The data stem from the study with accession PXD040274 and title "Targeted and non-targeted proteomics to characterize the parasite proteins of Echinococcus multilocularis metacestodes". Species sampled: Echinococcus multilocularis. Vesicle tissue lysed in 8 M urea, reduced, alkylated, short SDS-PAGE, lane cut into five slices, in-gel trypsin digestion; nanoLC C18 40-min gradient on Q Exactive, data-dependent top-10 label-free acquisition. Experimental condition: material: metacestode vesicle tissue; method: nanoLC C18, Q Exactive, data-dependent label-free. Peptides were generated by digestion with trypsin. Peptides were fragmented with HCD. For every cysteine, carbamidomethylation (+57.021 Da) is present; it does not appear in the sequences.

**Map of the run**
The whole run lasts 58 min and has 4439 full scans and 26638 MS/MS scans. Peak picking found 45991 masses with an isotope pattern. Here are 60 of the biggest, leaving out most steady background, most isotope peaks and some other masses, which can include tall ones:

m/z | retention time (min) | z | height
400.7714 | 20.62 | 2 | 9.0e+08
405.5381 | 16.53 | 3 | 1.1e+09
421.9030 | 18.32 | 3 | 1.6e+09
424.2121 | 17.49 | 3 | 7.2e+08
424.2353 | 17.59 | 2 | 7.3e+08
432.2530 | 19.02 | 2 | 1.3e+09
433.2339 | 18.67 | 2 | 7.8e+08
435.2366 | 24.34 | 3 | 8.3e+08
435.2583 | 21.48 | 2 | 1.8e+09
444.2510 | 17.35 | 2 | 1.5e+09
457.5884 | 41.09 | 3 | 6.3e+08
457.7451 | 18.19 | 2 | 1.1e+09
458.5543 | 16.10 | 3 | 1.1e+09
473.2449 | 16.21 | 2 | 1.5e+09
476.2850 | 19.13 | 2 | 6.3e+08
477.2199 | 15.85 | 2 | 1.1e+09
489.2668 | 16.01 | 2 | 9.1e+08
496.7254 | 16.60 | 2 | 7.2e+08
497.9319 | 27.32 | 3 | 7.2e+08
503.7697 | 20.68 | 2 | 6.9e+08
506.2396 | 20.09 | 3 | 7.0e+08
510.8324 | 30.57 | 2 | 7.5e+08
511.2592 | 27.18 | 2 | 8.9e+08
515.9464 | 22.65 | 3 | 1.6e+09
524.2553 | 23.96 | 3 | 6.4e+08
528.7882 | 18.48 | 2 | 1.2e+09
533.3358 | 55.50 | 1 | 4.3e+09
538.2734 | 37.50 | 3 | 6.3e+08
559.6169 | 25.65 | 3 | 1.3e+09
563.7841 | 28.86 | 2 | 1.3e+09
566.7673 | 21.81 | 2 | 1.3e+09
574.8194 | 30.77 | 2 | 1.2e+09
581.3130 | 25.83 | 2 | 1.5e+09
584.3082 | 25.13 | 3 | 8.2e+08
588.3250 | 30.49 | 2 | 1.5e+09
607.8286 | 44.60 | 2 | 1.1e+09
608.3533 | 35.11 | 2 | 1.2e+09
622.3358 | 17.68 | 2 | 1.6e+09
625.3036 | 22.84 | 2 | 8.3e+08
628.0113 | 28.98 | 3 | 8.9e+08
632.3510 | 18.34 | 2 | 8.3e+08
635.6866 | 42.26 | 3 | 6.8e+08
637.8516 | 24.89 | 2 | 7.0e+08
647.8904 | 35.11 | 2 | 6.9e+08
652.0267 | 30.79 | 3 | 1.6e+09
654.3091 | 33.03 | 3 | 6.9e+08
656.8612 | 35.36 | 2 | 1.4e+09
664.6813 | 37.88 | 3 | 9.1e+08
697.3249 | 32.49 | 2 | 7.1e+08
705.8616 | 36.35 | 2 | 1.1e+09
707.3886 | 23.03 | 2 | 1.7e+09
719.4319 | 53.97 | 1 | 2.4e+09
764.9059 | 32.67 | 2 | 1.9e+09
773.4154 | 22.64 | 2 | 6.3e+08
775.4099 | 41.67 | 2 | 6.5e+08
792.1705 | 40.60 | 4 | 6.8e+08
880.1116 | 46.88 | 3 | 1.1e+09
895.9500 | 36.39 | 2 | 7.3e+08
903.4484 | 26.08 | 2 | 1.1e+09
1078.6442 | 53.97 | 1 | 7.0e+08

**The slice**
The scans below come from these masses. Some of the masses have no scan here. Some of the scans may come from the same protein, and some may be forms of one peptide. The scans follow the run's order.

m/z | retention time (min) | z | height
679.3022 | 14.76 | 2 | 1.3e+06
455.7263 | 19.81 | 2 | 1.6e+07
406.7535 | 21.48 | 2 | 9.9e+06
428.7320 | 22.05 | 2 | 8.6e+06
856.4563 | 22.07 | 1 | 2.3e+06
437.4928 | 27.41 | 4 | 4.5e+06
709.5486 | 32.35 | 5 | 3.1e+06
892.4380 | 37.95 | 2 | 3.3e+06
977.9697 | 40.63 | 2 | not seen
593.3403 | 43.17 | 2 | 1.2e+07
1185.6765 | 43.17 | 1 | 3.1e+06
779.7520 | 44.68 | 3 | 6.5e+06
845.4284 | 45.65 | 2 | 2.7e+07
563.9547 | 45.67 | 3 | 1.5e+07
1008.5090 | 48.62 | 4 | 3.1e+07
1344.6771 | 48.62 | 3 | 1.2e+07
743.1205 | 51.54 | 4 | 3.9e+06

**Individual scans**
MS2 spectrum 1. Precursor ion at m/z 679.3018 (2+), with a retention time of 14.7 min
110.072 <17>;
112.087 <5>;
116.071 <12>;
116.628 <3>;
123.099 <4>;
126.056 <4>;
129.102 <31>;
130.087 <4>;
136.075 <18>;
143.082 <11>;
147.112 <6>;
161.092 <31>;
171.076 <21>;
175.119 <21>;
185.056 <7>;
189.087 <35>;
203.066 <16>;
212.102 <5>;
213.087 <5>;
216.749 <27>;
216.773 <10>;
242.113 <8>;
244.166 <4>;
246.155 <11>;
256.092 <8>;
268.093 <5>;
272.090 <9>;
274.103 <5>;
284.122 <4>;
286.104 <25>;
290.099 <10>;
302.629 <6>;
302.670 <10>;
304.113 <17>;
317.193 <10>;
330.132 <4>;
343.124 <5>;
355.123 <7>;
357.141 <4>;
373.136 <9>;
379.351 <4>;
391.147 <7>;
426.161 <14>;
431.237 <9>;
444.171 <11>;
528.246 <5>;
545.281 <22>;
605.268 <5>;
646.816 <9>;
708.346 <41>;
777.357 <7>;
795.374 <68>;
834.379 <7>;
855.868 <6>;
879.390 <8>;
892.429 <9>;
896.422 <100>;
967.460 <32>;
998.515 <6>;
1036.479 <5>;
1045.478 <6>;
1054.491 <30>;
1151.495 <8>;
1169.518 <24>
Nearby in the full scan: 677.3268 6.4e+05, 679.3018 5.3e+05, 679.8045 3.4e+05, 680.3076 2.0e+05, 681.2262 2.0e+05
Candidate: TSDSATSYNNAAR, 0.99
Source protein: GDP-Man:Man(3)GlcNAc(2)-PP-Dol alpha-1,2-mannosyltransferase (EmuJ_001082300, A0A068YII4)
Matched peaks: y8+ (896.42); y7+ (795.37); y6+ (708.35); b2+ (189.09); y9+ (967.46); a2+ (161.09); y10+ (1054.49); b3-H2O+ (286.10); y11+ (1169.52); y5+ (545.28); b2-H2O+ (171.08); y1+ (175.12); immonium Y (136.08); b3+ (304.11); int. SD (203.07); y2+ (246.16); b5-H2O+ (444.17); int. AA (143.08); int. SDS (290.10); y3+ (317.19); b4-H2O+ (373.14); y4+ (431.24); int. SDS-H2O (272.09); y8-NH3+ (879.39); int. DSA-H2O (256.09); y7-H2O+ (777.36); int. SD-H2O (185.06); b4+ (391.15); int. DSA (274.10); y10-H2O+ (1036.48); immonium R-NH3 (112.09)

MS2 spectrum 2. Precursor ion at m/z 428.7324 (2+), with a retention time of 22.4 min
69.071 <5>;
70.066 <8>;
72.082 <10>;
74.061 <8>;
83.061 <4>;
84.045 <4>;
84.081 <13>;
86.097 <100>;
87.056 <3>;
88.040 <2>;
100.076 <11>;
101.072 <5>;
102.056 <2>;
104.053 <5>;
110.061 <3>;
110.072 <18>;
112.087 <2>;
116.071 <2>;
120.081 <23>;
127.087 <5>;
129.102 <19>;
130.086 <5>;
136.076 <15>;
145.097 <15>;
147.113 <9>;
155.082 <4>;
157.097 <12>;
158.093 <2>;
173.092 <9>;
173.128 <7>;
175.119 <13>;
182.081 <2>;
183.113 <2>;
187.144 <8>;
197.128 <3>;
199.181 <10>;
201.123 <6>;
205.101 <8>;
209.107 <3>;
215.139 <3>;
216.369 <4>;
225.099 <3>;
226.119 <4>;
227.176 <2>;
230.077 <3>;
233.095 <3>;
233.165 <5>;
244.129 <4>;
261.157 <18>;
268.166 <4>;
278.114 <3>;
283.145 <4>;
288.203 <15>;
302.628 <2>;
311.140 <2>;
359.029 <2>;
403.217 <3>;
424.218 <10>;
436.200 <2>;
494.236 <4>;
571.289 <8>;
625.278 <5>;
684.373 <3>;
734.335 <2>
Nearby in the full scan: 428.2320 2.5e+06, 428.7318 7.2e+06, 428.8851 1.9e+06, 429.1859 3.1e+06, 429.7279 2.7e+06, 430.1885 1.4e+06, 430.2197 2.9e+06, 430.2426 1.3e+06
Candidate: ATLFYNK, 0.99
Source protein: ATP synthase subunit gamma, mitochondrial (EmuJ_000115600, A0A087VYT8)
Matched peaks: immonium L/I (86.10); immonium F (120.08); y1-H2O+ (129.10); y2+ (261.16); a2+ (145.10); immonium Y (136.08); immonium K-NH3 (84.08); y3+ (424.22); b2+ (173.09); y1+ (147.11); y4+ (571.29); int. TL-CO (187.14); immonium T (74.06); y1-NH3+ (130.09); y2-NH3+ (244.13); b2-H2O+ (155.08); int. FY-CO (283.15); b3-H2O+ (268.17); int. TL-H2O (197.13); int. TL (215.14); immonium N (87.06); y5+ (684.37); int. YN (278.11); int. FY (311.14)

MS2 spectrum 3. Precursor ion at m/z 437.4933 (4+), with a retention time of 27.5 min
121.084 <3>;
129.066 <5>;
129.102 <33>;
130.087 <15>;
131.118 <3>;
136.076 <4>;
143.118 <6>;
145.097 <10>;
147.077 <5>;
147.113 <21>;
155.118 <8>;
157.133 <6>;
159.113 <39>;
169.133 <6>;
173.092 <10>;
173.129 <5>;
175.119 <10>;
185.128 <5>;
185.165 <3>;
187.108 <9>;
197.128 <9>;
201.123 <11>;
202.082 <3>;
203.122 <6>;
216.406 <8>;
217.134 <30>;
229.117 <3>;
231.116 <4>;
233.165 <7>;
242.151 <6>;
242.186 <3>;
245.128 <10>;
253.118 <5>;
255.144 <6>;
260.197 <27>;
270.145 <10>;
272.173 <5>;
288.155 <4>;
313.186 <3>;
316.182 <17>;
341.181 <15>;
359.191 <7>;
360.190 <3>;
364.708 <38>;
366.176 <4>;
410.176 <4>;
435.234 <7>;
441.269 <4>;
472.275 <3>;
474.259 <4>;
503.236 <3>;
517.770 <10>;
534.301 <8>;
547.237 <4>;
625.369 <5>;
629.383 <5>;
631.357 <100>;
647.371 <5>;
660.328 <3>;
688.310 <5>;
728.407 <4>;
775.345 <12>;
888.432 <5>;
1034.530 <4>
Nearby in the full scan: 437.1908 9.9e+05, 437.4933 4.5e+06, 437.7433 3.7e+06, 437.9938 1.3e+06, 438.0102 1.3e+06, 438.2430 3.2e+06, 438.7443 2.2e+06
Candidate: SVTALQISGGAHHLDLK, 0.99
Source protein: Lysosomal Pro X carboxypeptidase (EmuJ_000456150, A0A068Y564)
Matched peaks: a2+ (159.11); y1-H2O+ (129.10); y2+ (260.20); y1+ (147.11); b4-H2O+ (341.18); y1-NH3+ (130.09); y10++ (517.77); b3-H2O+ (270.15); b2+ (187.11); b4+ (359.19); y5+ (625.37); b3+ (288.16); int. HLD (366.18); y10+ (1034.53); y9++ (474.26); int. HHLD (503.24); b5+ (472.28); y2-H2O+ (242.19); y5++ (313.19); int. SGG (202.08)
Apparently also in the isolation window: FPPVYPR (2+), giving y1+ (175.12); b2+ (245.13); y2+ (272.17); y3+ (435.23); y4+ (534.30); y5+ (631.36); y6+ (728.41)

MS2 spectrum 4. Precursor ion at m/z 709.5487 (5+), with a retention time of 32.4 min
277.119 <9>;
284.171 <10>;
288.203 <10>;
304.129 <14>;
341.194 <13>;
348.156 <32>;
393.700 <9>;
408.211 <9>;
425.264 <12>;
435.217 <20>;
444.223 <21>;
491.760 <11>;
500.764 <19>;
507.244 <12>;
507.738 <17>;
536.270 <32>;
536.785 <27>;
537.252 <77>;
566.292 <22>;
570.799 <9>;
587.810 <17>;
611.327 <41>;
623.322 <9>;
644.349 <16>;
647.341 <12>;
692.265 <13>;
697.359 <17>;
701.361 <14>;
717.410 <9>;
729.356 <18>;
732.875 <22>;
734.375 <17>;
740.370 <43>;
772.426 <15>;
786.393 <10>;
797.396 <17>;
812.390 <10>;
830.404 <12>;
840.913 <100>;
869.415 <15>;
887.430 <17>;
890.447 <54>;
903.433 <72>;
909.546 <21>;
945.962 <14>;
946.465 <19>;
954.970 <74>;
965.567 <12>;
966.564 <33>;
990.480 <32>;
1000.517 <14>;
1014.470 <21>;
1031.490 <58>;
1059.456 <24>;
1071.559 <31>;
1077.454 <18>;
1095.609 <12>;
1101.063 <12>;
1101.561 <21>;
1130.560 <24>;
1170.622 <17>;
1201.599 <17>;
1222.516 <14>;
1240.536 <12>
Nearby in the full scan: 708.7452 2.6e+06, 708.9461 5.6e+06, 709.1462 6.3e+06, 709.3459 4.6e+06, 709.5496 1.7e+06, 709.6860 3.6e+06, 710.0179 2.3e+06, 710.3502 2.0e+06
Candidate: no peptide assigned

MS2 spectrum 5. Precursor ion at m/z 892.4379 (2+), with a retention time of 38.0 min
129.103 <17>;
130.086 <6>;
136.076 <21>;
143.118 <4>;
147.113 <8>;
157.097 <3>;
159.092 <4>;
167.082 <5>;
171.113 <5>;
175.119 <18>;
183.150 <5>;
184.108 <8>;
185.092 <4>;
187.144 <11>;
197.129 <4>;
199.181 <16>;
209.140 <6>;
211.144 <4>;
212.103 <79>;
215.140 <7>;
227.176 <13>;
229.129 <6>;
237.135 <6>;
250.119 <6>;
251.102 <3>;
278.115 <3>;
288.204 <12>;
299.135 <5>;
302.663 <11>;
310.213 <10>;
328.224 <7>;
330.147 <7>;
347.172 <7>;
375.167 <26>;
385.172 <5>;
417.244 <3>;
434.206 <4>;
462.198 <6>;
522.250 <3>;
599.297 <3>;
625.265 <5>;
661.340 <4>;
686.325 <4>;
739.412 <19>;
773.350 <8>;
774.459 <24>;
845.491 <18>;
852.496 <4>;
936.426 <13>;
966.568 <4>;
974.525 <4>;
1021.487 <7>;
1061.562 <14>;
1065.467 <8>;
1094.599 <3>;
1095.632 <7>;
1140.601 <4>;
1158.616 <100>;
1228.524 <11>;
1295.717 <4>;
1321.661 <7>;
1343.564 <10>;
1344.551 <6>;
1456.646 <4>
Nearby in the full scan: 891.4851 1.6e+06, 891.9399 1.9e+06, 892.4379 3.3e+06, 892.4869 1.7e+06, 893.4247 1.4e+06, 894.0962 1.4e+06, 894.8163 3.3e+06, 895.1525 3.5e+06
Candidate: LLTIDYEYSSYNFR, 0.90
Source protein: Choline:ethanolamine kinase (EmuJ_001007100, A0A068YJB0)
Matched peaks: immonium Y (136.08); y1+ (175.12); a2+ (199.18); b2+ (227.18); y7+ (936.43); y9+ (1228.52); b3-H2O+ (310.21); y10+ (1343.56); y6+ (773.35); y8+ (1065.47); b3+ (328.22); y5+ (686.33); y11+ (1456.65); y4+ (599.30)
Apparently also in the isolation window: YSPNYPSEAPLFEIR (2+), giving b2+ (251.10); y2+ (288.20); y3+ (417.24); b4+ (462.20); b5+ (625.27); y7+ (845.49); y9+ (1061.56); y10+ (1158.62)

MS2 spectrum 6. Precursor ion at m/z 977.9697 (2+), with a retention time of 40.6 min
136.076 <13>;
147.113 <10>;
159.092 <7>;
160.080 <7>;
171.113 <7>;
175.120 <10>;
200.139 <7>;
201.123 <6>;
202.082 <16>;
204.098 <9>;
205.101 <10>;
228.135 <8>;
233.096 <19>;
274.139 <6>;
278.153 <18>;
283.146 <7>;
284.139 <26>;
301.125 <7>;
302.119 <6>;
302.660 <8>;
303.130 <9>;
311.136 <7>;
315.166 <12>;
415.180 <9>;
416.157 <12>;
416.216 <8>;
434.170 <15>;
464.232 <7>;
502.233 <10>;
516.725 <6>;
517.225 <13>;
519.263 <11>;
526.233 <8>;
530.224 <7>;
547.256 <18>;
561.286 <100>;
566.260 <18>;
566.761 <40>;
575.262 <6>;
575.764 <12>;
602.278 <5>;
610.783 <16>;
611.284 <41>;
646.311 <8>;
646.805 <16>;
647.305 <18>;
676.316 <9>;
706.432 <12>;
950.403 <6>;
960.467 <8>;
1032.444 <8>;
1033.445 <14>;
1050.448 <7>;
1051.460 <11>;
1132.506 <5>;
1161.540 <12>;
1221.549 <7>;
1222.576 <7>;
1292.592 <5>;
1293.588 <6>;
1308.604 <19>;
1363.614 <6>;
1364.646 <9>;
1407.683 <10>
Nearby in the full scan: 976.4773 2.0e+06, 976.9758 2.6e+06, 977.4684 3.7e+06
Candidate: MTSNIVFSNGNLDPWMK isolated at M+1, 0.99
Source protein: Lysosomal Pro X carboxypeptidase (EmuJ_000456150, A0A068Y564)
Matched peaks: y4+ (561.29); b2+ (233.10); y11+ (1308.60); b5+ (547.26); y2+ (278.15); b4+ (434.17); int. SNI (315.17); y10+ (1161.54); b4-H2O+ (416.16); a5+ (519.26); a2+ (205.10); y1+ (147.11); y12+ (1407.68); int. PWM (415.18); int. TSN (303.13); y5+ (676.32); y8+ (960.47); int. TSNI (416.22); y3+ (464.23); b5-NH3+ (530.22); immonium W (159.09); b3-H2O+ (302.12)

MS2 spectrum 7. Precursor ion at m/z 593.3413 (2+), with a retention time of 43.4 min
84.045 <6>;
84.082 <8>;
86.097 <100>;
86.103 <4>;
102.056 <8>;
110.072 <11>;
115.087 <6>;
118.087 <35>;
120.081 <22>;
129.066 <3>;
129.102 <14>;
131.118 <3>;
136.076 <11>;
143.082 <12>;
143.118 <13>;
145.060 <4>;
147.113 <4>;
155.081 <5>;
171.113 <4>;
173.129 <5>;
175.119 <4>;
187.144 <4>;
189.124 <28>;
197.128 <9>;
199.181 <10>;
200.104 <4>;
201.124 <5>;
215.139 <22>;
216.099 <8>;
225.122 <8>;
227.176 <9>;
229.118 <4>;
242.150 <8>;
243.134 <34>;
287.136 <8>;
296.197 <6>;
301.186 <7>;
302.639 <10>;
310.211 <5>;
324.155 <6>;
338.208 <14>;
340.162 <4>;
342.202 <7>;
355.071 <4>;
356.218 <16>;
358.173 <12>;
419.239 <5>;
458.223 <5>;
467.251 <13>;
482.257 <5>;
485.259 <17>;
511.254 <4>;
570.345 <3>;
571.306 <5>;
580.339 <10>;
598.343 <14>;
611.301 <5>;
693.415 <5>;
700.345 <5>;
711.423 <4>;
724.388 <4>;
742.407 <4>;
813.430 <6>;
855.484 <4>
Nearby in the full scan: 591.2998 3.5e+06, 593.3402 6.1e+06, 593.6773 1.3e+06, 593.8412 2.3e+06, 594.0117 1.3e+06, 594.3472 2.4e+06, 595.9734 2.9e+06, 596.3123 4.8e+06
Candidate: ELIEIISGAAAV, 0.99
Source protein: ATP synthase subunit gamma, mitochondrial (EmuJ_000115600, A0A087VYT8)
Matched peaks: immonium L/I (86.10); y1+ (118.09); b2+ (243.13); y2+ (189.12); a2+ (215.14); b4+ (485.26); b3+ (356.22); b5+ (598.34); b3-H2O+ (338.21); b4-H2O+ (467.25); int. AA (143.08); b5-H2O+ (580.34); int. LI-CO (199.18); int. LI (227.18); y3-H2O+ (242.15); b2-H2O+ (225.12); int. SGA (216.10); a1+ (102.06); int. SGAA (287.14); immonium E-H2O (84.05); int. AA-CO (115.09); int. IS (201.12); int. IS-CO (173.13); b6-H2O+ (693.42); int. GAA (200.10); int. SG (145.06); b8+ (855.48); b6+ (711.42); y2-H2O+ (171.11); int. GA (129.07)

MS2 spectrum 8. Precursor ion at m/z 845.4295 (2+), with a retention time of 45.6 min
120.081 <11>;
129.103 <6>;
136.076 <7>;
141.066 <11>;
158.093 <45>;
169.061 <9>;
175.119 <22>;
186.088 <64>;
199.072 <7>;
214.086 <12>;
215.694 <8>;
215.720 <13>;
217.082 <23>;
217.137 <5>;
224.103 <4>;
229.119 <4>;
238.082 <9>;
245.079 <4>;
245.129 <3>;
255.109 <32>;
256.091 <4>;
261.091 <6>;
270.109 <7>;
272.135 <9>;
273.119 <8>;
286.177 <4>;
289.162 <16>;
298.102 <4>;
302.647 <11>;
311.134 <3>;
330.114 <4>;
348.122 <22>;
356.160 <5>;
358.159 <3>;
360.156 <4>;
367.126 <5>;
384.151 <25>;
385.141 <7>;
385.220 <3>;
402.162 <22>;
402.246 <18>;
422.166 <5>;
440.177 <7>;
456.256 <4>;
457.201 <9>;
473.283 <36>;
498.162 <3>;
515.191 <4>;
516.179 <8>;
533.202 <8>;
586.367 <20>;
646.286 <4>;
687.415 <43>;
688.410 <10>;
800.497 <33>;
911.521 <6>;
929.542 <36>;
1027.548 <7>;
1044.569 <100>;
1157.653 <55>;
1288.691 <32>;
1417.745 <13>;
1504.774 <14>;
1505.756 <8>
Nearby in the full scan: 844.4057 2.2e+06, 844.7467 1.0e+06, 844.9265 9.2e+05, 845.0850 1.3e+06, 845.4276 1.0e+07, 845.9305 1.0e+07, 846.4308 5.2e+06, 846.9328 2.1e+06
Candidate: NASEMIDELTLALNR, 0.99
Source protein: ATP synthase subunit gamma, mitochondrial (EmuJ_000115600, A0A087VYT8)
Matched peaks: y9+ (1044.57); b2+ (186.09); y10+ (1157.65); a2+ (158.09); y6+ (687.42); y8+ (929.54); y4+ (473.28); y7+ (800.50); y11+ (1288.69); b3-H2O+ (255.11); b4-H2O+ (384.15); int. SE (217.08); y1+ (175.12); int. SEM (348.12); b4+ (402.16); y5+ (586.37); y3+ (402.25); y2+ (289.16); y13+ (1504.77); y12+ (1417.75); b2-NH3+ (169.06); y2-NH3+ (272.14); b5+ (533.20); b3+ (273.12); b5-NH3+ (516.18); y9-NH3+ (1027.55); int. SE-H2O (199.07); int. EM (261.09); b6+ (646.29); b3-NH3+ (256.09); int. DE (245.08); int. ID (229.12); b5-H2O+ (515.19); int. SEM-H2O (330.11); int. TLA (286.18); y4-NH3+ (456.26); int. MID (360.16); int. IDE (358.16); y3-NH3+ (385.22)

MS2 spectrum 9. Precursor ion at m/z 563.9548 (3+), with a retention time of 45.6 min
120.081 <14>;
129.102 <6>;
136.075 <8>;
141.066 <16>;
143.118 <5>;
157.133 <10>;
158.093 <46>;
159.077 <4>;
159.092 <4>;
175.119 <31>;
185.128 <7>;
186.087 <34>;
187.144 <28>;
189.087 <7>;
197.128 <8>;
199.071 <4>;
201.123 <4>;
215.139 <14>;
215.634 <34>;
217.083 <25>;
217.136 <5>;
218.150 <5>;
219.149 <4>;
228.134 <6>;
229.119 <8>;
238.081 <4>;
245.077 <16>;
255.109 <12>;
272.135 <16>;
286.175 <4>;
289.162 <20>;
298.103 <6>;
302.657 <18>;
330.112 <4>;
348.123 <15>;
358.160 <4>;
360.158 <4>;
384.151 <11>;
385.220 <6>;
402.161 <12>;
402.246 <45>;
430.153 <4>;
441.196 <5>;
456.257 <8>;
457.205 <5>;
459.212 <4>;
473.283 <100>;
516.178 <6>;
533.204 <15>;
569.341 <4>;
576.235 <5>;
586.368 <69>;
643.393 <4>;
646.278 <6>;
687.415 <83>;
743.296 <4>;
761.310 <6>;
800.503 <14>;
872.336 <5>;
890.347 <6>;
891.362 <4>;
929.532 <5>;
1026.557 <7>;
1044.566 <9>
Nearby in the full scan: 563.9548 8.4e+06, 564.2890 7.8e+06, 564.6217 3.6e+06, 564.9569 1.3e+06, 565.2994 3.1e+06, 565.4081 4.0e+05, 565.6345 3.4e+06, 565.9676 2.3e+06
The same neutral mass as scan 8, in a different charge state and at about the same time. Shared peaks include scan 8's y2+, y3+, y4+, y5+, y6+, y7+, y8+ and y9+.
Candidate: NASEMIDELTLALNR, 0.99
Source protein: ATP synthase subunit gamma, mitochondrial (EmuJ_000115600, A0A087VYT8)
Matched peaks: y4+ (473.28); y6+ (687.42); y5+ (586.37); a2+ (158.09); y3+ (402.25); b2+ (186.09); y1+ (175.12); int. LT-CO (187.14); int. SE (217.08); y2+ (289.16); int. DE (245.08); y2-NH3+ (272.14); int. AS-H2O (141.07); int. SEM (348.12); b5+ (533.20); y7+ (800.50); int. LT (215.14); b3-H2O+ (255.11); b4+ (402.16); b4-H2O+ (384.15); int. LA-CO (157.13); y9+ (1044.57); int. ID (229.12); y4-NH3+ (456.26); int. LT-H2O (197.13); int. LA (185.13); y9-H2O+ (1026.56); int. SE-CO (189.09); int. LN (228.13); b5-NH3+ (516.18); b7+ (761.31); b8+ (890.35); y3-NH3+ (385.22); y8+ (929.53); b8-H2O+ (872.34); int. IDE (358.16); int. TLA (286.18); int. MID (360.16); int. SEM-H2O (330.11); y5-NH3+ (569.34); int. AS (159.08); int. SE-H2O (199.07); int. ID-CO (201.12); b7-H2O+ (743.30)

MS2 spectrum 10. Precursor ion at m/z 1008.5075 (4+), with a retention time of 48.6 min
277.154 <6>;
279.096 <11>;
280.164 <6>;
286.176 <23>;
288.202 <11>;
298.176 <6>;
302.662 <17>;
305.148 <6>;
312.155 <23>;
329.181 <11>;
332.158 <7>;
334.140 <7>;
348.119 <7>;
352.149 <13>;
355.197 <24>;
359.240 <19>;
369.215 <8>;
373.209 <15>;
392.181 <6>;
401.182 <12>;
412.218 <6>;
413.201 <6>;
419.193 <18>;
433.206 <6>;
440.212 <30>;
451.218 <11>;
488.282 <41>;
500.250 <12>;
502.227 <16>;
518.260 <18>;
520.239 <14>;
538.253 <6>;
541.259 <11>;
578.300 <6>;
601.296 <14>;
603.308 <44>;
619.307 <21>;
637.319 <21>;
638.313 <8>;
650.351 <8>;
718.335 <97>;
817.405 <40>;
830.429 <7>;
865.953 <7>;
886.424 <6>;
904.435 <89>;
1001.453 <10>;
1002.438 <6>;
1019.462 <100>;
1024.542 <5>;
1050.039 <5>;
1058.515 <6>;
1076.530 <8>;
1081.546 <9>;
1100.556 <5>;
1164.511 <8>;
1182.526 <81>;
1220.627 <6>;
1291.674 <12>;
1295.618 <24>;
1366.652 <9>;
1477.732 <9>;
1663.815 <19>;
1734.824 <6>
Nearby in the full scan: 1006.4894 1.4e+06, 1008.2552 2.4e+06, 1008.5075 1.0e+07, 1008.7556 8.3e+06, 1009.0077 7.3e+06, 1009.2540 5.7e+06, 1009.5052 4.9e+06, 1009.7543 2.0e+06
Candidate: SVVSYTPVDQPIFNLEQLQHAPSLALYDSVDDEALR isolated at M+1, 0.80 or SVVSYTPVDQPIFN[Deamidated]LEQLQHAPSLALYDSVDDEALR, 0.05 or other, 0.15
Either deamidation, or the instrument picked a heavier isotope.
Source protein: ATP synthase subunit gamma, mitochondrial (EmuJ_000115600, A0A087VYT8)
Matched peaks (top candidate): y9+ (1019.46); y6+ (718.34); y8+ (904.44); y10+ (1182.53); y5+ (603.31); y4+ (488.28); y7+ (817.41); int. PVDQ (440.21); b4-H2O+ (355.20); y11+ (1295.62); b3+ (286.18); int. PVD (312.16); b6+ (637.32); b6-H2O+ (619.31); y3+ (359.24); y15+ (1663.82); b5-H2O+ (518.26); b4+ (373.21); int. SYT (352.15); int. VSYT (451.22); int. YD (279.10); y2+ (288.20); y9-H2O+ (1001.45); y12+ (1366.65); int. PVDQPI (650.35); y10-H2O+ (1164.51); b10+ (1076.53); int. APSL (369.22); int. SYT-H2O (334.14); b10-H2O+ (1058.52); int. TPVD (413.20); y9-NH3+ (1002.44); int. LYD (392.18); int. LY (277.15); int. TPV-H2O (280.16); int. TPV (298.18); y8-H2O+ (886.42)

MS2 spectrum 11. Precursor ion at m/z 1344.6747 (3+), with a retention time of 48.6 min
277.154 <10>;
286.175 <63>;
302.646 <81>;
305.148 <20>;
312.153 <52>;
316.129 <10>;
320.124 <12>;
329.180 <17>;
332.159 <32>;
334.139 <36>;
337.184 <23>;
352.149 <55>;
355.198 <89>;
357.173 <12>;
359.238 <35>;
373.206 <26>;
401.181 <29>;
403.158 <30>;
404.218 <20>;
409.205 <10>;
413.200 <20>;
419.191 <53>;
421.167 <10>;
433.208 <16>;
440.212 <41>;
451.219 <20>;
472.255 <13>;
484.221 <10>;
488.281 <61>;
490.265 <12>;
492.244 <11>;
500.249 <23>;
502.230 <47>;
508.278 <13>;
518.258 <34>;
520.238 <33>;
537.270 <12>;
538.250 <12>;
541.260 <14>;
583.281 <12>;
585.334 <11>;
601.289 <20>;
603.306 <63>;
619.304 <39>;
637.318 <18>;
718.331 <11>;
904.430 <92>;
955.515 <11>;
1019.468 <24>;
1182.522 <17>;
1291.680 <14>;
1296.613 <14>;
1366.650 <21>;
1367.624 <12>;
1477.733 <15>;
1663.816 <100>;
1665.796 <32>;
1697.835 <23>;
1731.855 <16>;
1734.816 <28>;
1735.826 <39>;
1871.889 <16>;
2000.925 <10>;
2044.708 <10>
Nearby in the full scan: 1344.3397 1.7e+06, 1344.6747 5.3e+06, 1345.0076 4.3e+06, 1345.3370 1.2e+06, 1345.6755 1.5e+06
Candidate: SVVSYTPVDQPIFNLEQLQHAPSLALYDSVDDEALR isolated at M+2, 0.50 or SVVSYTPVDQ[Deamidated]PIFNLEQLQHAPSLALYDSVDDEALR isolated at M+1, 0.20 or SVVSYTPVDQPIFN[Deamidated]LEQLQHAPSLALYDSVDDEALR isolated at M+1, 0.10 or other, 0.20
Either deamidation, or the instrument picked a heavier isotope.
Source protein: ATP synthase subunit gamma, mitochondrial (EmuJ_000115600, A0A087VYT8)
Matched peaks (top candidate): y15+ (1663.82); y8+ (904.43); b4-H2O+ (355.20); b3+ (286.18); y5+ (603.31); y4+ (488.28); int. SYT (352.15); int. PVD (312.15); int. PVDQ (440.21); b6-H2O+ (619.30); y16+ isotope (1735.83); int. SYT-H2O (334.14); y3+ (359.24); b5-H2O+ (518.26); y16+ (1734.82); b4+ (373.21); y9+ (1019.47); y12+ (1366.65); int. VSYT (451.22); int. TPVD (413.20); b6+ (637.32); y10+ (1182.52); y17+ (1871.89); y26++ (1477.73); int. PIFN (472.26); int. NLE (357.17); y6+ (718.33); int. PIFNL (585.33); y7++ (409.21); int. LY (277.15)

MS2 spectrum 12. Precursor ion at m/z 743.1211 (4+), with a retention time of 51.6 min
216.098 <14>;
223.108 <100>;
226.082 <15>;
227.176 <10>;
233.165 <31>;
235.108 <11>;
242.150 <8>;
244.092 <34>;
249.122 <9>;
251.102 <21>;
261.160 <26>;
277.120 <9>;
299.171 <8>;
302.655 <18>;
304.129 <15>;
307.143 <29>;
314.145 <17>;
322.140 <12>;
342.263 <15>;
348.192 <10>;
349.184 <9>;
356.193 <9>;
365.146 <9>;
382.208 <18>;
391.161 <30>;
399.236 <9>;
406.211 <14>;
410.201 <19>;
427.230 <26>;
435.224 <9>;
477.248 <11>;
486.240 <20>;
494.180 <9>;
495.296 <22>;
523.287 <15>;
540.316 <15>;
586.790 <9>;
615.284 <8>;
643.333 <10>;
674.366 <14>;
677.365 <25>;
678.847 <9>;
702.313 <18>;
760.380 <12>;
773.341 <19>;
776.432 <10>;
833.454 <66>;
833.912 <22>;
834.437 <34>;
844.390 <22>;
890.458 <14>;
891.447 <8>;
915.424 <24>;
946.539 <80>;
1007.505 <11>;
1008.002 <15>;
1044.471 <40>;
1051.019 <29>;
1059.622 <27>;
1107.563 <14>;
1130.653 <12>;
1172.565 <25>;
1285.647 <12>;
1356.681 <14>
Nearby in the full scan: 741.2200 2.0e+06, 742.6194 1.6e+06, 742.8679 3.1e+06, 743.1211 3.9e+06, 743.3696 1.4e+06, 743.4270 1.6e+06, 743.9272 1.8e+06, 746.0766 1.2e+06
Candidate: SYNEFLLSSFIFYALKEAAASEHSSR isolated at M+2, 0.99
Source protein: ATP synthase subunit gamma, mitochondrial (EmuJ_000115600, A0A087VYT8)
Matched peaks: a2+ (223.11); y10+ (1044.47); int. NEF (391.16); y19++ (1051.02); y11+ (1172.57); y9+ (915.42); y15++ (833.91); y8+ (844.39); b2+ (251.10); y4+ (486.24); y6+ (702.31); int. SSF-H2O (304.13); y18++ isotope (1008.00); y13+ (1356.68); y20++ (1107.56); y16++ (890.46); y14++ (760.38); int. SSF (322.14); y12+ (1285.65); y18++ (1007.51); y4-NH3++ (235.11); int. SFI (348.19); y12++ (643.33); y11++ (586.79); y13++ (678.85); b3+ (365.15); y3+ (349.18); int. LSSF (435.22); y5+ (615.28)

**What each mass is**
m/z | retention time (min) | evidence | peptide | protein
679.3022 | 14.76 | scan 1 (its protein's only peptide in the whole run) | TSDSATSYNNAAR | GDP-Man:Man(3)GlcNAc(2)-PP-Dol alpha-1,2-mannosyltransferase (A0A068YII4) (rests on one peptide)
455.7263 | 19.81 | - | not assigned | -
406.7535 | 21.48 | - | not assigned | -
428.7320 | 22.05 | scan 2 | ATLFYNK | ATP synthase subunit gamma, mitochondrial (A0A087VYT8)
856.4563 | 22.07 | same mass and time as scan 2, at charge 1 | ATLFYNK | ATP synthase subunit gamma, mitochondrial (A0A087VYT8)
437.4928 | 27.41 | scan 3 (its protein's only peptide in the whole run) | SVTALQISGGAHHLDLK | Lysosomal Pro X carboxypeptidase (A0A068Y564) (rests on one peptide)
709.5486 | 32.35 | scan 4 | not assigned | -
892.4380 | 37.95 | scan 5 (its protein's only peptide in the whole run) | LLTIDYEYSSYNFR | Choline:ethanolamine kinase (A0A068YJB0) (rests on one peptide)
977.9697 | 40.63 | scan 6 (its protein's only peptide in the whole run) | MTSNIVFSNGNLDPWMK isolated at M+1 | Lysosomal Pro X carboxypeptidase (A0A068Y564) (rests on one peptide)
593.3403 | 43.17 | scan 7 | ELIEIISGAAAV | ATP synthase subunit gamma, mitochondrial (A0A087VYT8)
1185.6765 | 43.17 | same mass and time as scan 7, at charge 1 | ELIEIISGAAAV | ATP synthase subunit gamma, mitochondrial (A0A087VYT8)
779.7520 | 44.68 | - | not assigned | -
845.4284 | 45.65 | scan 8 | NASEMIDELTLALNR | ATP synthase subunit gamma, mitochondrial (A0A087VYT8)
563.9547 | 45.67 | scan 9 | NASEMIDELTLALNR | ATP synthase subunit gamma, mitochondrial (A0A087VYT8)
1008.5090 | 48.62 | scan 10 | SVVSYTPVDQPIFNLEQLQHAPSLALYDSVDDEALR isolated at M+1 (uncertain) | ATP synthase subunit gamma, mitochondrial (A0A087VYT8)
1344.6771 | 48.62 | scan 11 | SVVSYTPVDQPIFNLEQLQHAPSLALYDSVDDEALR isolated at M+2 (uncertain) | ATP synthase subunit gamma, mitochondrial (A0A087VYT8)
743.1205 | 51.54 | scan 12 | SYNEFLLSSFIFYALKEAAASEHSSR isolated at M+2 | ATP synthase subunit gamma, mitochondrial (A0A087VYT8)

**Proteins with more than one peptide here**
- Scans 2, 7, 8, 9, 10, 11 and 12: 5 peptides of ATP synthase subunit gamma, mitochondrial (EmuJ_000115600, A0A087VYT8). These scans cover residues 181-187, 190-251, 261-275 and 284-295 of its 295 residues.
- Scans 3 and 6: 2 peptides of Lysosomal Pro X carboxypeptidase (EmuJ_000456150, A0A068Y564). These scans cover residues 397-413 and 423-439 of its 474 residues.